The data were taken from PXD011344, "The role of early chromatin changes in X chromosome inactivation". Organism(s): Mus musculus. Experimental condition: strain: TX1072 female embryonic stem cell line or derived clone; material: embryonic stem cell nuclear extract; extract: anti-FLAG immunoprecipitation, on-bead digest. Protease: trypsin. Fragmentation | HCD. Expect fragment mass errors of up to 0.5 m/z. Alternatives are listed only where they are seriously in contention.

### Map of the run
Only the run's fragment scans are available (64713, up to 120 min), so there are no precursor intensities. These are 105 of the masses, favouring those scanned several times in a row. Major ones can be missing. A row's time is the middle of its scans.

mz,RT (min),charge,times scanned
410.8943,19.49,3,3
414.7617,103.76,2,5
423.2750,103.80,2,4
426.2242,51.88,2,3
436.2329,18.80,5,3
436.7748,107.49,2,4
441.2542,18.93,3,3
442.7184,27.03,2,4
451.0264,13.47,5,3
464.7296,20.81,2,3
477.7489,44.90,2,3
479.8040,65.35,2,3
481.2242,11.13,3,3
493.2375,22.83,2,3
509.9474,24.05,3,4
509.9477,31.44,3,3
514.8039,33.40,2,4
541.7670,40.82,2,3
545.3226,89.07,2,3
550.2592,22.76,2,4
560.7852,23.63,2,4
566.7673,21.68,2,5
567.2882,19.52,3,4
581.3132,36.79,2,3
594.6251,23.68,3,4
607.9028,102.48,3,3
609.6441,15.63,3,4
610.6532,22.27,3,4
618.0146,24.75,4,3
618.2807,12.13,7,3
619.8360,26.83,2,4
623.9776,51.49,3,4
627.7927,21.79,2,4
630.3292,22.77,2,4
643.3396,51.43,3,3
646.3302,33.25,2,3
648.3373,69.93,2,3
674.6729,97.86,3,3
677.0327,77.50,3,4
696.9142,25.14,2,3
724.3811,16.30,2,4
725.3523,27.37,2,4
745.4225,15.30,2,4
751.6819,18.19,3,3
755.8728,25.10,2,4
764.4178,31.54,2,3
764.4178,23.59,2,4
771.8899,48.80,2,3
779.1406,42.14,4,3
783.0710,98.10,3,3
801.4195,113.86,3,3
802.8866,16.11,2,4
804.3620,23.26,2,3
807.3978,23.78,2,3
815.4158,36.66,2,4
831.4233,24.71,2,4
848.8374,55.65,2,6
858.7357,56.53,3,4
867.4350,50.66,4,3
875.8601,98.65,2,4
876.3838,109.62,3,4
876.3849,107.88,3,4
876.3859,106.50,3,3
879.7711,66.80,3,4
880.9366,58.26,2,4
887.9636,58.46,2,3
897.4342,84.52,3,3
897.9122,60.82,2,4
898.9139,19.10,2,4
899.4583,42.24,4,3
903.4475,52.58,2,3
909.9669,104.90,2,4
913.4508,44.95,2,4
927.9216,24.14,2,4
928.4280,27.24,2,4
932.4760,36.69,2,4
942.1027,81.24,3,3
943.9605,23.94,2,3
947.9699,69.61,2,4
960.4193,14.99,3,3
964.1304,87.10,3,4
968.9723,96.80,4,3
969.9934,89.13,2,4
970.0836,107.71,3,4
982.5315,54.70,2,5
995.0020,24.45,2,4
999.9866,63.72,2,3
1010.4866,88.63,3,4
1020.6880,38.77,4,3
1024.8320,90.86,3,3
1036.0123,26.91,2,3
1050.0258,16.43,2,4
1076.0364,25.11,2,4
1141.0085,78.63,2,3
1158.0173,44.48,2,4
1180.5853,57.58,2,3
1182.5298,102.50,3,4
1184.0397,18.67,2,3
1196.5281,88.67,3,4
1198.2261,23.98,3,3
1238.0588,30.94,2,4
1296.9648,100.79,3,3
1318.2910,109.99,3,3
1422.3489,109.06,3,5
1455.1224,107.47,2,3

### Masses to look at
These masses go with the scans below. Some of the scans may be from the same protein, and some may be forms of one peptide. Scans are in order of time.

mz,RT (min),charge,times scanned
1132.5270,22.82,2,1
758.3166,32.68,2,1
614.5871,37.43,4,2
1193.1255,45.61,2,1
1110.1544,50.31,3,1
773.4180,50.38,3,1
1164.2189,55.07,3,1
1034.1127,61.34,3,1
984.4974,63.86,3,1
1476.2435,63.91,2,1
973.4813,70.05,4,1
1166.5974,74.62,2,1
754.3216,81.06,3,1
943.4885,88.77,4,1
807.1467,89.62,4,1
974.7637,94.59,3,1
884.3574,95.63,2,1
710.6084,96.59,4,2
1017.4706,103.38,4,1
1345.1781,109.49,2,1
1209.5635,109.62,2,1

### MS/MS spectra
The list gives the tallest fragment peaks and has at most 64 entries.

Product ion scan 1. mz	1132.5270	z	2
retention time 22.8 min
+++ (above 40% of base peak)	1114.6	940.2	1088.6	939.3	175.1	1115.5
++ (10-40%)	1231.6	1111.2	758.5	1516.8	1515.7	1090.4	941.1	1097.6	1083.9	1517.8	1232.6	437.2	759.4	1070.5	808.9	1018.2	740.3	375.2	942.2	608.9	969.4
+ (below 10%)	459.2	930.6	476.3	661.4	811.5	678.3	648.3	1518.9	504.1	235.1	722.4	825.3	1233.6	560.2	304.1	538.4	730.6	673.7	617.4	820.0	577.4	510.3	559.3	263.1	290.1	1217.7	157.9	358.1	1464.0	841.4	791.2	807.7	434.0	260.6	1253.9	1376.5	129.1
Annotation: no assignments
Matches: no peptide assigned

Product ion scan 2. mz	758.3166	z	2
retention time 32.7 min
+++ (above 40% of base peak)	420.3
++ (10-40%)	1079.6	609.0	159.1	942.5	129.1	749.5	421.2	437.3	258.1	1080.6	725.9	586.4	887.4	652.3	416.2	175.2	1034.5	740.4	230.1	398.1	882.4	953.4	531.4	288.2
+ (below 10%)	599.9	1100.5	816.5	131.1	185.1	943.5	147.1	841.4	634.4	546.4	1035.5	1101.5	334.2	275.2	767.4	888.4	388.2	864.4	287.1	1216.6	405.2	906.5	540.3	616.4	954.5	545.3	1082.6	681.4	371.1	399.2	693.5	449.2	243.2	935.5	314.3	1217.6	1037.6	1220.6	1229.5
Annotation:
y1 147.1
y4 420.3
y6 652.3
y7 767.4
y8 882.4
y9 953.4
y10 1100.5
y11 1229.5
b2 159.1
b3 230.1
b4 287.1
b5 416.2
b7 634.4
y1-18 129.1
y9-18 935.5
y10-18 1082.6
b5-18 398.1
b6-18 545.3
b7-18 616.4
a2 131.1
a5 388.2
precursor-18^2 749.5
y4 M+1 421.2
y9 M+1 954.5
y10 M+1 1101.5
Matches: {"SAAGEFADDPC[+31.9898]SSVK": 0.85, "something unlisted": 0.15}
From: Catenin alpha-1 (Ctnna1, P26231)

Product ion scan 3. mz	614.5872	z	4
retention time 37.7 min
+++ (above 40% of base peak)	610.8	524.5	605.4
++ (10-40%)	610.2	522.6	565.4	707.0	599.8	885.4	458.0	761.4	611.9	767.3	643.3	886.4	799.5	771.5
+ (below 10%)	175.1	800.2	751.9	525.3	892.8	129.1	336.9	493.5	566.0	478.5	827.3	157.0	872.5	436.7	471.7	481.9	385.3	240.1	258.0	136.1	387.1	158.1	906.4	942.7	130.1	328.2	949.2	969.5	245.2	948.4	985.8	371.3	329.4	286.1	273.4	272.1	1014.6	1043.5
Annotation:
y1 175.1
y4 458.0
y7 799.5
b16^2 885.4
b21^3 761.4
y1-18 157.0
b6-17 643.3
precursor-18^4 610.2
Matches: {"EGDKETLSLEELKALLLDSVPR": 0.80, "something unlisted": 0.20}
From: Protein S100-A15A (S100a15a, Q6S5I3), if the peptide is right

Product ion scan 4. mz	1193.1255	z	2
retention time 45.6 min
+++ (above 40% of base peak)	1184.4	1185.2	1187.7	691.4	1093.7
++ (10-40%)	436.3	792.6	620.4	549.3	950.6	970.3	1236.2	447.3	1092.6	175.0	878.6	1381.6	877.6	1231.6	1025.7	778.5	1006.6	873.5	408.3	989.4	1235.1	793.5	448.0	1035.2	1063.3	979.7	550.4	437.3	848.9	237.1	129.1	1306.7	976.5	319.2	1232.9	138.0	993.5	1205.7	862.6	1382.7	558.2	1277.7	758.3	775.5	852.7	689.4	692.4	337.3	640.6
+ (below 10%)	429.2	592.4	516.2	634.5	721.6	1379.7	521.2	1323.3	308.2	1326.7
Annotation:
y4 447.3
y6 689.4
y8 950.6
y12 1379.7
y20^2 1093.7
b3 337.3
b4 436.3
b5 549.3
b6 620.4
b7 691.4
b8 778.5
b9 877.6
b10 1006.6
b12 1205.7
b13 1306.7
b15^2 775.5
y1-18 129.1
y4-18 429.2
b12-18 1187.7
a4 408.3
a6 592.4
y3 or b3-18 319.2
precursor-18^2 1184.4
b7 M+1 692.4
Matches: {"KAHVLAASVEQATENFLEKGDK": 0.99}
From: Catenin alpha-1 (Ctnna1, P26231)

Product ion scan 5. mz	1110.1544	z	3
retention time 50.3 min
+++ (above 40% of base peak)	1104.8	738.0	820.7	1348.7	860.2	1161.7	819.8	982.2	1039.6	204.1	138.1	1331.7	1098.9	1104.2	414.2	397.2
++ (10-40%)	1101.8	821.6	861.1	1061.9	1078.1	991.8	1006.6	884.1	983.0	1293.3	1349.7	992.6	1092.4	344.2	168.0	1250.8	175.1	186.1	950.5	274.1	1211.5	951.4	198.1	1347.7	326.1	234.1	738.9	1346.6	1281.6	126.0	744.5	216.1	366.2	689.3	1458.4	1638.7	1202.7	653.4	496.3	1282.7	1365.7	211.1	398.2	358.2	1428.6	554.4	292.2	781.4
Annotation:
y1 175.1
y6 744.5
y8 1006.6
y10 1250.8
y11 1365.7
y19^3 781.4
b4 414.2
b7^2 358.2
b15^2 738.0
b17^2 860.2
b19^2 982.2
b20^2 1039.6
b22^2 1161.7
y11-18 1347.7
b2-17 211.1
b4-17 397.2
b4-17 M+1 398.2
Matches: {"ARADEATAGGSRSEDEDEDDEDYVPYVPLR picked at isotope +1": 0.40, "something unlisted": 0.60}
From: Probable ATP-dependent RNA helicase DDX41 (Ddx41, Q91VN6), if the peptide is right

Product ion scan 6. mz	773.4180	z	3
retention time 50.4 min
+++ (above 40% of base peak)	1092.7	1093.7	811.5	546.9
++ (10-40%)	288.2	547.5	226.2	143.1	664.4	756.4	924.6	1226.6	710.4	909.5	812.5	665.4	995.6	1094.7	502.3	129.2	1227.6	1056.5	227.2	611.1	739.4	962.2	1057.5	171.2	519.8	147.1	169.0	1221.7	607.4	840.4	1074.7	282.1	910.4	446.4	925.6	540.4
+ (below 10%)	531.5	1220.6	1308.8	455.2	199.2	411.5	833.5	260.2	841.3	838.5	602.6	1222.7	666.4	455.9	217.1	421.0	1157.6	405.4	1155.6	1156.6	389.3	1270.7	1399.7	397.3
Annotation:
y1 147.1
y2 260.2
y5 607.4
y6 664.4
y7 811.5
y8 924.6
y9 995.6
y10 1092.7
y10^2 546.9
y11 1221.7
y12 1308.8
y18^2 962.2
y20^2 1074.7
b2 171.2
b8 838.5
b9 909.5
b9^2 455.2
b12 1226.6
y1-18 129.2
y11-18^2 602.6
b11-18^2 540.4
a2 143.1
y16-17^2 or y16-18^2 840.4
y7 M+1 812.5
b9 M+1 910.4
y8 M+1 925.6
y10 M+1 1093.7
y11 M+1 1222.7
b12 M+1 1227.6
Matches: {"GIPKPESEATSEPALFGPHILK": 0.99}
From: Mitochondrial fission regulator 1 (Mtfr1, Q99MB2)

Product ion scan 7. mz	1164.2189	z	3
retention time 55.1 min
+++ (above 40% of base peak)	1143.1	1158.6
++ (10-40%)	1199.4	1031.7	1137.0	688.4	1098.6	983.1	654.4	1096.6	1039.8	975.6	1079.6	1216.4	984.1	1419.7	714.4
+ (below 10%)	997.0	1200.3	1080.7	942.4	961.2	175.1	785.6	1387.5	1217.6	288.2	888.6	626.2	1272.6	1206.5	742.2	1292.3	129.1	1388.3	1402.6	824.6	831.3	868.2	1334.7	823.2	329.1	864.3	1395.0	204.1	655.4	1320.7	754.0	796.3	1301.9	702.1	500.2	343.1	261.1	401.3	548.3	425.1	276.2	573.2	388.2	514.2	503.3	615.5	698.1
Annotation:
y1 175.1
y3 329.1
y12 1206.5
y13^2 654.4
b4 500.2
b7 864.3
b12 1402.6
b12^2 702.1
b18^2 1039.8
y8-17 831.3
Matches: {"KELENM[+15.9949]CNPIITKLYQSGCTGPTCTPGYTPGR picked at isotope +2": 0.70, "something unlisted": 0.30}
From: Heat shock 70 kDa protein 1-like (Hspa1l, P16627), if the peptide is right

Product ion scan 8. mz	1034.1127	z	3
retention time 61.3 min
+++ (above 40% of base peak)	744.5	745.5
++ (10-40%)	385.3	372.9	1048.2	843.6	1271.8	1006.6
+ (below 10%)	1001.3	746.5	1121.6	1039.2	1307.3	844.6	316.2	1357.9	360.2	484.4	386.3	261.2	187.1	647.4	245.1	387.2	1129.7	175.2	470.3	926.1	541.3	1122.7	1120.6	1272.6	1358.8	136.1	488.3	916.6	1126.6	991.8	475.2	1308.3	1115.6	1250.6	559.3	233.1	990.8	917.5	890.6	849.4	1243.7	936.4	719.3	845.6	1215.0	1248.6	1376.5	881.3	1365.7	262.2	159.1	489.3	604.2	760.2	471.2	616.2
Annotation:
y1 175.2
y3 385.3
y4 484.4
y5 647.4
y6 744.5
y6^2 372.9
y7 843.6
y8 1006.6
y9 1121.6
y10 1250.6
y11 1365.7
y22^2 1271.8
y23^2 1307.3
y24^2 1357.9
b2 187.1
b3 316.2
b5 488.3
b6 559.3
b7 616.2
b10 916.6
b14 1376.5
b18^2 926.1
b20^2 1048.2
b5-18 470.3
b6-18 541.3
Y immonium 136.1
y3 M+1 386.3
y6 M+1 745.5
y7 M+1 844.6
y9 M+1 1122.7
Matches: {"ADEATAGGSRSEDEDEDDEDYVPYVPLR": 0.99}
From: Probable ATP-dependent RNA helicase DDX41 (Ddx41, Q91VN6)

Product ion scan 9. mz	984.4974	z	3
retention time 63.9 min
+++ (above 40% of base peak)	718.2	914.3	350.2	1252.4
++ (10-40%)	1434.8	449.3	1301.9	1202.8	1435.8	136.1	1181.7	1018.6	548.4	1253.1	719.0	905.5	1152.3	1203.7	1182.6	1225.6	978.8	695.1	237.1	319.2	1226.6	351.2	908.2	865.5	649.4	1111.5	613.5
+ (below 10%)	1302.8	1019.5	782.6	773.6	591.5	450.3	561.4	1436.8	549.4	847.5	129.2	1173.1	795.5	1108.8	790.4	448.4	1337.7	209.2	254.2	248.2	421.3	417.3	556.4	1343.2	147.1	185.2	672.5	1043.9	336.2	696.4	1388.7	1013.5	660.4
Annotation:
y1 147.1
y2 248.2
y3 319.2
y4 448.4
y5 561.4
y6 660.4
y9 1018.6
y10 1181.7
y10^2 591.5
y12 1337.7
y13 1434.8
y13^2 718.2
y14^2 782.6
y18^2 1043.9
y18^3 696.4
y19^2 1108.8
y20^2 1152.3
y21^2 1202.8
y22^2 1252.4
y23^2 1301.9
y24^3 914.3
b3 350.2
b4 449.3
b5 548.4
b6 649.4
b8 865.5
b10 1111.5
b10^2 556.4
b11 1225.6
b11^2 613.5
b12 1388.7
b12^2 695.1
b22^2 1253.1
y1-18 129.2
y14-18^2 773.6
b8-18 847.5
a2 185.2
a4 421.3
Y immonium 136.1
b3 M+1 351.2
b4 M+1 450.3
b5 M+1 549.4
y9 M+1 1019.5
y10 M+1 1182.6
b11 M+1 1226.6
y13 M+1 1435.8
Matches: {"VIHVVTSEMDNYEPGVYTEKVLEATK": 0.99}
From: Catenin alpha-1 (Ctnna1, P26231)

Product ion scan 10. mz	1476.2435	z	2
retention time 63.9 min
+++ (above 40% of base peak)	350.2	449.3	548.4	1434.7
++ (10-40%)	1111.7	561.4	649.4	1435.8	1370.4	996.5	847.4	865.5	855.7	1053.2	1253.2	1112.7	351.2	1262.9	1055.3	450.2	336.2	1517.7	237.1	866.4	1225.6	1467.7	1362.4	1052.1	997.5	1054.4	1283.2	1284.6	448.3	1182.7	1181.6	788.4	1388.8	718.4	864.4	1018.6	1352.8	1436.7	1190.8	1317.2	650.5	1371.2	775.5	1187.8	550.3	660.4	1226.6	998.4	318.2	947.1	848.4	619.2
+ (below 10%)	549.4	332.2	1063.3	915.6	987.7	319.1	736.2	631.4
Same neutral mass as scan 9, at another charge and at about the same time. The peaks in common include scan 9's b12, y3, y4, y5, y6, y9, y10 and y13.
Annotation:
y3 319.1
y4 448.3
y5 561.4
y6 660.4
y7 788.4
y9 1018.6
y10 1181.6
y13 1434.7
y24^2 1370.4
b3 350.2
b4 449.3
b5 548.4
b6 649.4
b8 865.5
b9 996.5
b10 1111.7
b11 1225.6
b12 1388.8
b13 1517.7
b24^2 1352.8
b3-18 332.2
b6-18 631.4
b7-18 718.4
b8-18 847.4
b3 M+1 351.2
b4 M+1 450.2
b5 M+1 549.4
b6 M+1 650.5
b8-18 M+1 848.4
b9 M+1 997.5
b10 M+1 1112.7
b11 M+1 1226.6
y13 M+1 1435.8
Matches: {"VIHVVTSEMDNYEPGVYTEKVLEATK": 0.99}
From: Catenin alpha-1 (Ctnna1, P26231)

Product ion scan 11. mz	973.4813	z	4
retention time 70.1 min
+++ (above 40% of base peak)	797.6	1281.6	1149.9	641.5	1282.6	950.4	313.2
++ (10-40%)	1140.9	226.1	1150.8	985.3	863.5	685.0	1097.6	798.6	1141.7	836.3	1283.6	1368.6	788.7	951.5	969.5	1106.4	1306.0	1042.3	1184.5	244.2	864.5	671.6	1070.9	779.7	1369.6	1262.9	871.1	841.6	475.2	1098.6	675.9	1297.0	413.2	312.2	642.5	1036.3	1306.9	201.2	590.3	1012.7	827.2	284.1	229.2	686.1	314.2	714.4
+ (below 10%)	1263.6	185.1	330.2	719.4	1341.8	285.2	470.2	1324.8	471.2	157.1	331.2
Annotation:
y2 244.2
y5 475.2
y7 719.4
y9 863.5
y10 950.4
y11 1097.6
y12 1184.5
y13 1281.6
y13^2 641.5
y14 1368.6
y14^2 685.0
y16^2 797.6
y20^2 969.5
b2 229.2
b3 330.2
b14^2 779.7
b18^2 1042.3
b19^2 1070.9
b19^3 714.4
b20^2 1106.4
b21^2 1149.9
b24^2 1306.0
b24^3 871.1
y2-18 226.1
y13-18 1263.6
b3-18 312.2
a2 201.2
y3-18 or b3-17 313.2
y6 or b5 590.3
y9 M+1 864.5
y10 M+1 951.5
y11 M+1 1098.6
y13 M+1 1282.6
y14 M+1 1369.6
Matches: {"EVTPYIKKPSLVSDLPWEGASPQSPSFSGSEDSGSPK": 0.99}
From: Beta-2-syntrophin (Sntb2, Q61235)

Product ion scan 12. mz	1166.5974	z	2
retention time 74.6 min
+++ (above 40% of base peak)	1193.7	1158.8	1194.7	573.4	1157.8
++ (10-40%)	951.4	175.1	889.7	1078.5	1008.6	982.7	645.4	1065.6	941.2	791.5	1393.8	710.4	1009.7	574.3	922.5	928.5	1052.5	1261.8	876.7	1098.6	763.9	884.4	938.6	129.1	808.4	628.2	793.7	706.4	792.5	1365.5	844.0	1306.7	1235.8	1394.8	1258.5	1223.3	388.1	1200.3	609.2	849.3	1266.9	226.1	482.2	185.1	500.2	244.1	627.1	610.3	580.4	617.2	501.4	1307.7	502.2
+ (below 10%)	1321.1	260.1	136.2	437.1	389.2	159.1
Annotation:
y1 175.1
y5 573.4
y6 710.4
y11 1193.7
y13 1393.8
b6 645.4
b7 808.4
b5-17 500.2
b6-17 628.2
b7-17 791.5
y8 or b8-17 922.5
y12 or b12-17 1306.7
precursor-18^2 1157.8
Y immonium 136.2
y5 M+1 574.3
y11 M+1 1194.7
y13 M+1 1394.8
Matches: {"QSSLTQYMSIPSSVIHPAMVR": 0.99}
From: Translation initiation factor eIF2B subunit delta (Eif2b4, Q61749)

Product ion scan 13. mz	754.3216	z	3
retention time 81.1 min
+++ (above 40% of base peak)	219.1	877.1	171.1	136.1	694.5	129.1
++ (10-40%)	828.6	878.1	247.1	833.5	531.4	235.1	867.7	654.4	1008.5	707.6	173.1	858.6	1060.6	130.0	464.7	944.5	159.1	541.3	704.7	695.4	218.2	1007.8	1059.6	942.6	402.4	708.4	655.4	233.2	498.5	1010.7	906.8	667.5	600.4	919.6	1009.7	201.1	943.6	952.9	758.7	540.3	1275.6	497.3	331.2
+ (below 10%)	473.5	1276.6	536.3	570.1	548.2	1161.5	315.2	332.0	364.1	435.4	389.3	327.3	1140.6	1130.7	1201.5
Annotation:
y2 218.2
y3 331.2
y4 402.4
y5 531.4
y6 694.5
y8 944.5
y9 1059.6
y11 1275.6
y14^2 828.6
y15^2 877.1
y17^2 1007.8
b2 247.1
y1-18 129.1
y2-17 201.1
a2 219.1
Y immonium 136.1
W immonium 159.1
y6 M+1 695.4
y11 M+1 1276.6
Matches: {"DMFDPHGWSEDSYYEALAK": 0.99}
From: SAP30-binding protein (Sap30bp, Q02614)

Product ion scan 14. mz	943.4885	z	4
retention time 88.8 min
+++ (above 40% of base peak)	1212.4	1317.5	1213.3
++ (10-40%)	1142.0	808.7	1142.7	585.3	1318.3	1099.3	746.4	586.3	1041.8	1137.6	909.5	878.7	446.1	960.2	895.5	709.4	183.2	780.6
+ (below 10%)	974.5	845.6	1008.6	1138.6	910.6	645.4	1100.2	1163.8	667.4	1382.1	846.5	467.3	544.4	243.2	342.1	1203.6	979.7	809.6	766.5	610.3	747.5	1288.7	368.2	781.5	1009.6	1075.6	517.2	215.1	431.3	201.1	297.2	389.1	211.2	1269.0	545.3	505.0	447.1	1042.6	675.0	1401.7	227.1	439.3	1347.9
Annotation:
y3 431.3
y4 544.4
y5 645.4
y6 746.4
y7 845.6
y8 974.5
y9 1075.6
y12 1401.7
y16^2 960.2
y17^2 1041.8
y18^2 1099.3
y19^2 1163.8
y20^2 1212.4
y20^3 808.7
y21^2 1269.0
y22^2 1317.5
b2 243.2
b6 610.3
b7 709.4
b8 780.6
b9 909.5
b10 1008.6
b11 1137.6
b13 1347.9
a2 215.1
y15^2 or y22^3 878.7
y6 M+1 747.5
b8 M+1 781.5
b9 M+1 910.6
b10 M+1 1009.6
b11 M+1 1138.6
Matches: {"IEPAQAVAEVEPLPEDYYTRPVNLTEVTTLQQR picked at isotope +1": 0.85, "something unlisted": 0.15}
From: Dynactin subunit 4 (Dctn4, Q8CBY8)

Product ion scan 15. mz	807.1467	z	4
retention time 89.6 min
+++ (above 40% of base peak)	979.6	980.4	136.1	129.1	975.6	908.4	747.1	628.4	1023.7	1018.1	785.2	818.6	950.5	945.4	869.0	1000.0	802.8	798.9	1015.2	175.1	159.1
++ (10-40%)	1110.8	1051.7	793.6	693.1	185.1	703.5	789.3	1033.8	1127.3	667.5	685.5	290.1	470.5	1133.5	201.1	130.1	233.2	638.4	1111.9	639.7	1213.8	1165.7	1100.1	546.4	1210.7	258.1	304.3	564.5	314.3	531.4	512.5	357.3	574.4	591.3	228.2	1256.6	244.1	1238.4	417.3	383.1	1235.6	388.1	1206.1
Annotation:
y1 175.1
y2 290.1
y11 1256.6
y12^2 685.5
y15^2 785.2
b2 304.3
b3^2 201.1
b27^3 979.6
b28^3 1018.1
y3-17 388.1
b3-18 or y6^2 383.1
precursor-18^4 802.8
Matches: {"FRPSLEERLESIISGAALMADSSCTRDDR": 0.90}
From: Catenin alpha-1 (Ctnna1, P26231) (or a close relative)

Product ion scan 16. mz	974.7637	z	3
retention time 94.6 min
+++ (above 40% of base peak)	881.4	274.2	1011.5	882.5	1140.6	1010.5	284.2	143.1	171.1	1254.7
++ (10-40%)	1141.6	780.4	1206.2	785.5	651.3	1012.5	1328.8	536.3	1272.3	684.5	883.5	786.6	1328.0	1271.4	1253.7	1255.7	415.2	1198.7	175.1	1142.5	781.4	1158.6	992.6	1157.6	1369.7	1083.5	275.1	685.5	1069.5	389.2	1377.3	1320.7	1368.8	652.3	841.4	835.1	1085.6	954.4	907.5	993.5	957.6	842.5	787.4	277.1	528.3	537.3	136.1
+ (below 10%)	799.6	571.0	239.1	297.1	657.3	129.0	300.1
Annotation:
y1 175.1
y2 274.2
y3 389.2
y4 536.3
y5 651.3
y6 780.4
y7 881.4
y8 1010.5
y9 1157.6
y17^2 1069.5
y20^2 1254.7
b2 171.1
b3 284.2
b4 415.2
b5 528.3
b6 684.5
b7 785.5
b9 1011.5
b10 1140.6
b10^2 571.0
b11 1253.7
b12 1368.8
y15-98^2 907.5
a2 143.1
y4 M+1 537.3
y5 M+1 652.3
y6 M+1 781.4
b9 M+1 1012.5
b10 M+1 1141.6
Matches: {"AVLMIRTPEELDDS[+79.9663]DFETEDFDVR": 0.95}
From: Catenin alpha-1 (Ctnna1, P26231)

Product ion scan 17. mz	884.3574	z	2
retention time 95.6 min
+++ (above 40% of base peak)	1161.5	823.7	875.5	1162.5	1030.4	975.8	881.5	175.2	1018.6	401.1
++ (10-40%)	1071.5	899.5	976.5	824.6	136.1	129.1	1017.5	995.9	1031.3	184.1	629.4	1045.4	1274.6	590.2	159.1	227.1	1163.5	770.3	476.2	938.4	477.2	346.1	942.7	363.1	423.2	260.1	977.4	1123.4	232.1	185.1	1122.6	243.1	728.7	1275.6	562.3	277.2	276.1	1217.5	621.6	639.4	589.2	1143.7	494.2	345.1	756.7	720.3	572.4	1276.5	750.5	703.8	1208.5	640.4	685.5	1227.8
Annotation:
y1 175.2
y2 276.1
y3 423.2
y5 639.4
y6 770.3
y7 899.5
y8 1030.4
y9 1161.5
y10 1274.6
b2 260.1
b3 363.1
b4 494.2
b2-17 243.1
b3-18 345.1
b3-17 346.1
b4-18 476.2
b5-18 589.2
b5-17 590.2
b6-18 720.3
a2 232.1
precursor-18^2 875.5
y8 M+1 1031.3
y9 M+1 1162.5
y10 M+1 1275.6
Matches: {"QMCMIMMEMTDFTR": 0.99}
From: Catenin alpha-1 (Ctnna1, P26231) (or a close relative)

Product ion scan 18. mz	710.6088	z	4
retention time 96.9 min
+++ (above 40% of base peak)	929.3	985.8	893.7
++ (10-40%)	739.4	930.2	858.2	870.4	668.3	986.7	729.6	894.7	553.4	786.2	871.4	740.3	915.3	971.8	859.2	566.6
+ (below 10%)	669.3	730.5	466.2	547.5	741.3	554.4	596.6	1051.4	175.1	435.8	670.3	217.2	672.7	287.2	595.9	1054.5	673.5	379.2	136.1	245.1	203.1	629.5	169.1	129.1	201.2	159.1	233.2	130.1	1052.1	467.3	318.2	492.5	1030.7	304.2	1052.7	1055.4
Relative to scan 15, this peptide measures about 386.15 Da lighter. Recurring here: scan 15's b2 and y1. Shifted by that mass: scan 15's y11 to 870.4 (y8 here).
Annotation:
y1 175.1
y3 379.2
y4 466.2
y5 553.4
y6 668.3
y7 739.4
y8 870.4
y8^2 435.8
y10 1054.5
b2 304.2
b12^2 729.6
b13^2 786.2
b15^2 858.2
b16^2 893.7
b17^2 929.3
b18^2 985.8
b19^2 1051.4
b2-17 287.2
y4 M+1 467.3
y5 M+1 554.4
y6 M+1 669.3
y7 M+1 740.3
y8 M+1 871.4
y10 M+1 1055.4
Matches: {"FRPSLEERLESIISGAALMADSSCTR": 0.99}
From: Catenin alpha-1 (Ctnna1, P26231) (or a close relative)

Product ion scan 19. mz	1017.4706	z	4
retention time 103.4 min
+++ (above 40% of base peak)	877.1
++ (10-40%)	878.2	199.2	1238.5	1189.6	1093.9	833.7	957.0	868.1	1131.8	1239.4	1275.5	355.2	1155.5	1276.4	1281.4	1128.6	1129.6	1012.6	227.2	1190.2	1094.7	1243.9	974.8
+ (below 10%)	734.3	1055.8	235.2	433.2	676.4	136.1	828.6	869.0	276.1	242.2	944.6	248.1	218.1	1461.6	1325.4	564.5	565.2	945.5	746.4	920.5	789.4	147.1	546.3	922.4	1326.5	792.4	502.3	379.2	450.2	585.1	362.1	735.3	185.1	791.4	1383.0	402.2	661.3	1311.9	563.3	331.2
Relative to scan 13, this peptide measures about 1805.91 Da heavier. Shared peaks include that scan's y2, y3, y4, y8, y11 and y15^2.
Annotation:
y1 147.1
y2 218.1
y3 331.2
y4 402.2
y8 944.6
y11 1275.5
y12 1461.6
y15^2 877.1
y21^2 1243.9
y22^2 1325.4
y25^3 974.8
y28^3 1093.9
y31^3 1189.6
y32^3 1238.5
b2 227.2
b3 355.2
b4 502.3
b7 789.4
b10-18 1128.6
a2 199.2
Y immonium 136.1
y11 M+1 1276.4
Matches: {"LIQFCAIDELGTNYPKDMFDPHGWSEDSYYEALAK": 0.98}
From: SAP30-binding protein (Sap30bp, Q02614)

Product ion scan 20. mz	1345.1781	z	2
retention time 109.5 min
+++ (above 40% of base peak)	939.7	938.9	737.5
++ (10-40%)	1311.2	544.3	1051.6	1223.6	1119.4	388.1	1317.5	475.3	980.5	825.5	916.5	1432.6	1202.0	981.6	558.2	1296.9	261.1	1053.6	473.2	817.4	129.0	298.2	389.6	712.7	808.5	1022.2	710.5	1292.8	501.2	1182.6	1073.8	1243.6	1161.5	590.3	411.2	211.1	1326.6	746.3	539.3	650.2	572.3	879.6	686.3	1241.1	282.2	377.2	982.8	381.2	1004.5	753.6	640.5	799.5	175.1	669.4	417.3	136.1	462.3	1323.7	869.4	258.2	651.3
Annotation: no assignments
Matches: unassigned

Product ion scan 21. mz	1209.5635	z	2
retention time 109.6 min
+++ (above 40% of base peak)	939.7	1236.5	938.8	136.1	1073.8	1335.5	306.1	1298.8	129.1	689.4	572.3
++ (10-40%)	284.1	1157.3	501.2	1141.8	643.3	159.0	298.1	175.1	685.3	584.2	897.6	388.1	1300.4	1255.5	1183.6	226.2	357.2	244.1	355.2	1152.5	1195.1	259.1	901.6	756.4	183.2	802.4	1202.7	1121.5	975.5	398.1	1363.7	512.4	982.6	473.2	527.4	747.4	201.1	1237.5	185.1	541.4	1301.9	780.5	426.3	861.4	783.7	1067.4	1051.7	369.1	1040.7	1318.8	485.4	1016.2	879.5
Annotation:
y1 175.1
y2 306.1
y4 584.2
y5 747.4
y6 861.4
y8 1121.5
y9 1236.5
y10 1335.5
b3 284.1
b5 512.4
b9 897.6
b8-18 780.5
b9-18 879.5
Y immonium 136.1
W immonium 159.0
y9 M+1 1237.5
Matches: {"IGILDQSAVWVDEMNYYDMR": 0.99}
From: Exocyst complex component 2 (Exoc2, Q9D4H1)

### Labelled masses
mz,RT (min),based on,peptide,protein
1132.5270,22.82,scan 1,unknown,-
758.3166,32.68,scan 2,SAAGEFADDPC[+31.9898]SSVK,Ctnna1
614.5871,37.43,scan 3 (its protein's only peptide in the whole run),EGDKETLSLEELKALLLDSVPR (uncertain),"S100a15a, if the peptide is right (rests on one peptide)"
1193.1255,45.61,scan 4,KAHVLAASVEQATENFLEKGDK,Ctnna1
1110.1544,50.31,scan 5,ARADEATAGGSRSEDEDEDDEDYVPYVPLR picked at isotope +1 (only a guess),"Ddx41, if the peptide is right"
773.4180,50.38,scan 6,GIPKPESEATSEPALFGPHILK,Mtfr1
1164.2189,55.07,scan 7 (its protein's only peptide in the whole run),KELENM[+15.9949]CNPIITKLYQSGCTGPTCTPGYTPGR picked at isotope +2 (uncertain),"Hspa1l, if the peptide is right (rests on one peptide)"
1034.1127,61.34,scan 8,ADEATAGGSRSEDEDEDDEDYVPYVPLR,Ddx41
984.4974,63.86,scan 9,VIHVVTSEMDNYEPGVYTEKVLEATK,Ctnna1
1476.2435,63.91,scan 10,VIHVVTSEMDNYEPGVYTEKVLEATK,Ctnna1
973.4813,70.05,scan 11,EVTPYIKKPSLVSDLPWEGASPQSPSFSGSEDSGSPK,Sntb2
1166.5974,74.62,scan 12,QSSLTQYMSIPSSVIHPAMVR,Eif2b4
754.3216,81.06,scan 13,DMFDPHGWSEDSYYEALAK,Sap30bp
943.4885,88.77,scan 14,IEPAQAVAEVEPLPEDYYTRPVNLTEVTTLQQR picked at isotope +1,Dctn4
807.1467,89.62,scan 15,FRPSLEERLESIISGAALMADSSCTRDDR,Ctnna1 (or a close relative)
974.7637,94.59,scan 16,AVLMIRTPEELDDS[+79.9663]DFETEDFDVR,Ctnna1
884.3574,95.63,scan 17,QMCMIMMEMTDFTR,Ctnna1 (or a close relative)
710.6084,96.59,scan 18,FRPSLEERLESIISGAALMADSSCTR,Ctnna1 (or a close relative)
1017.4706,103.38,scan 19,LIQFCAIDELGTNYPKDMFDPHGWSEDSYYEALAK,Sap30bp
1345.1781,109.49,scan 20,unknown,-
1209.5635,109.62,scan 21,IGILDQSAVWVDEMNYYDMR,Exoc2

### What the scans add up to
- Scans 2, 4, 9, 10, 15, 16, 17 and 18: 7 peptides of Catenin alpha-1 (Ctnna1, P26231). These scans cover residues 57-78, 106-120, 301-329, 552-577, 628-651 and 718-731 of its 906 residues. 3 of the peptides could also come from a close relative.
- Scans 13 and 19: 2 peptides of SAP30-binding protein (Sap30bp, Q02614). These scans cover residues 168-202 of its 308 residues.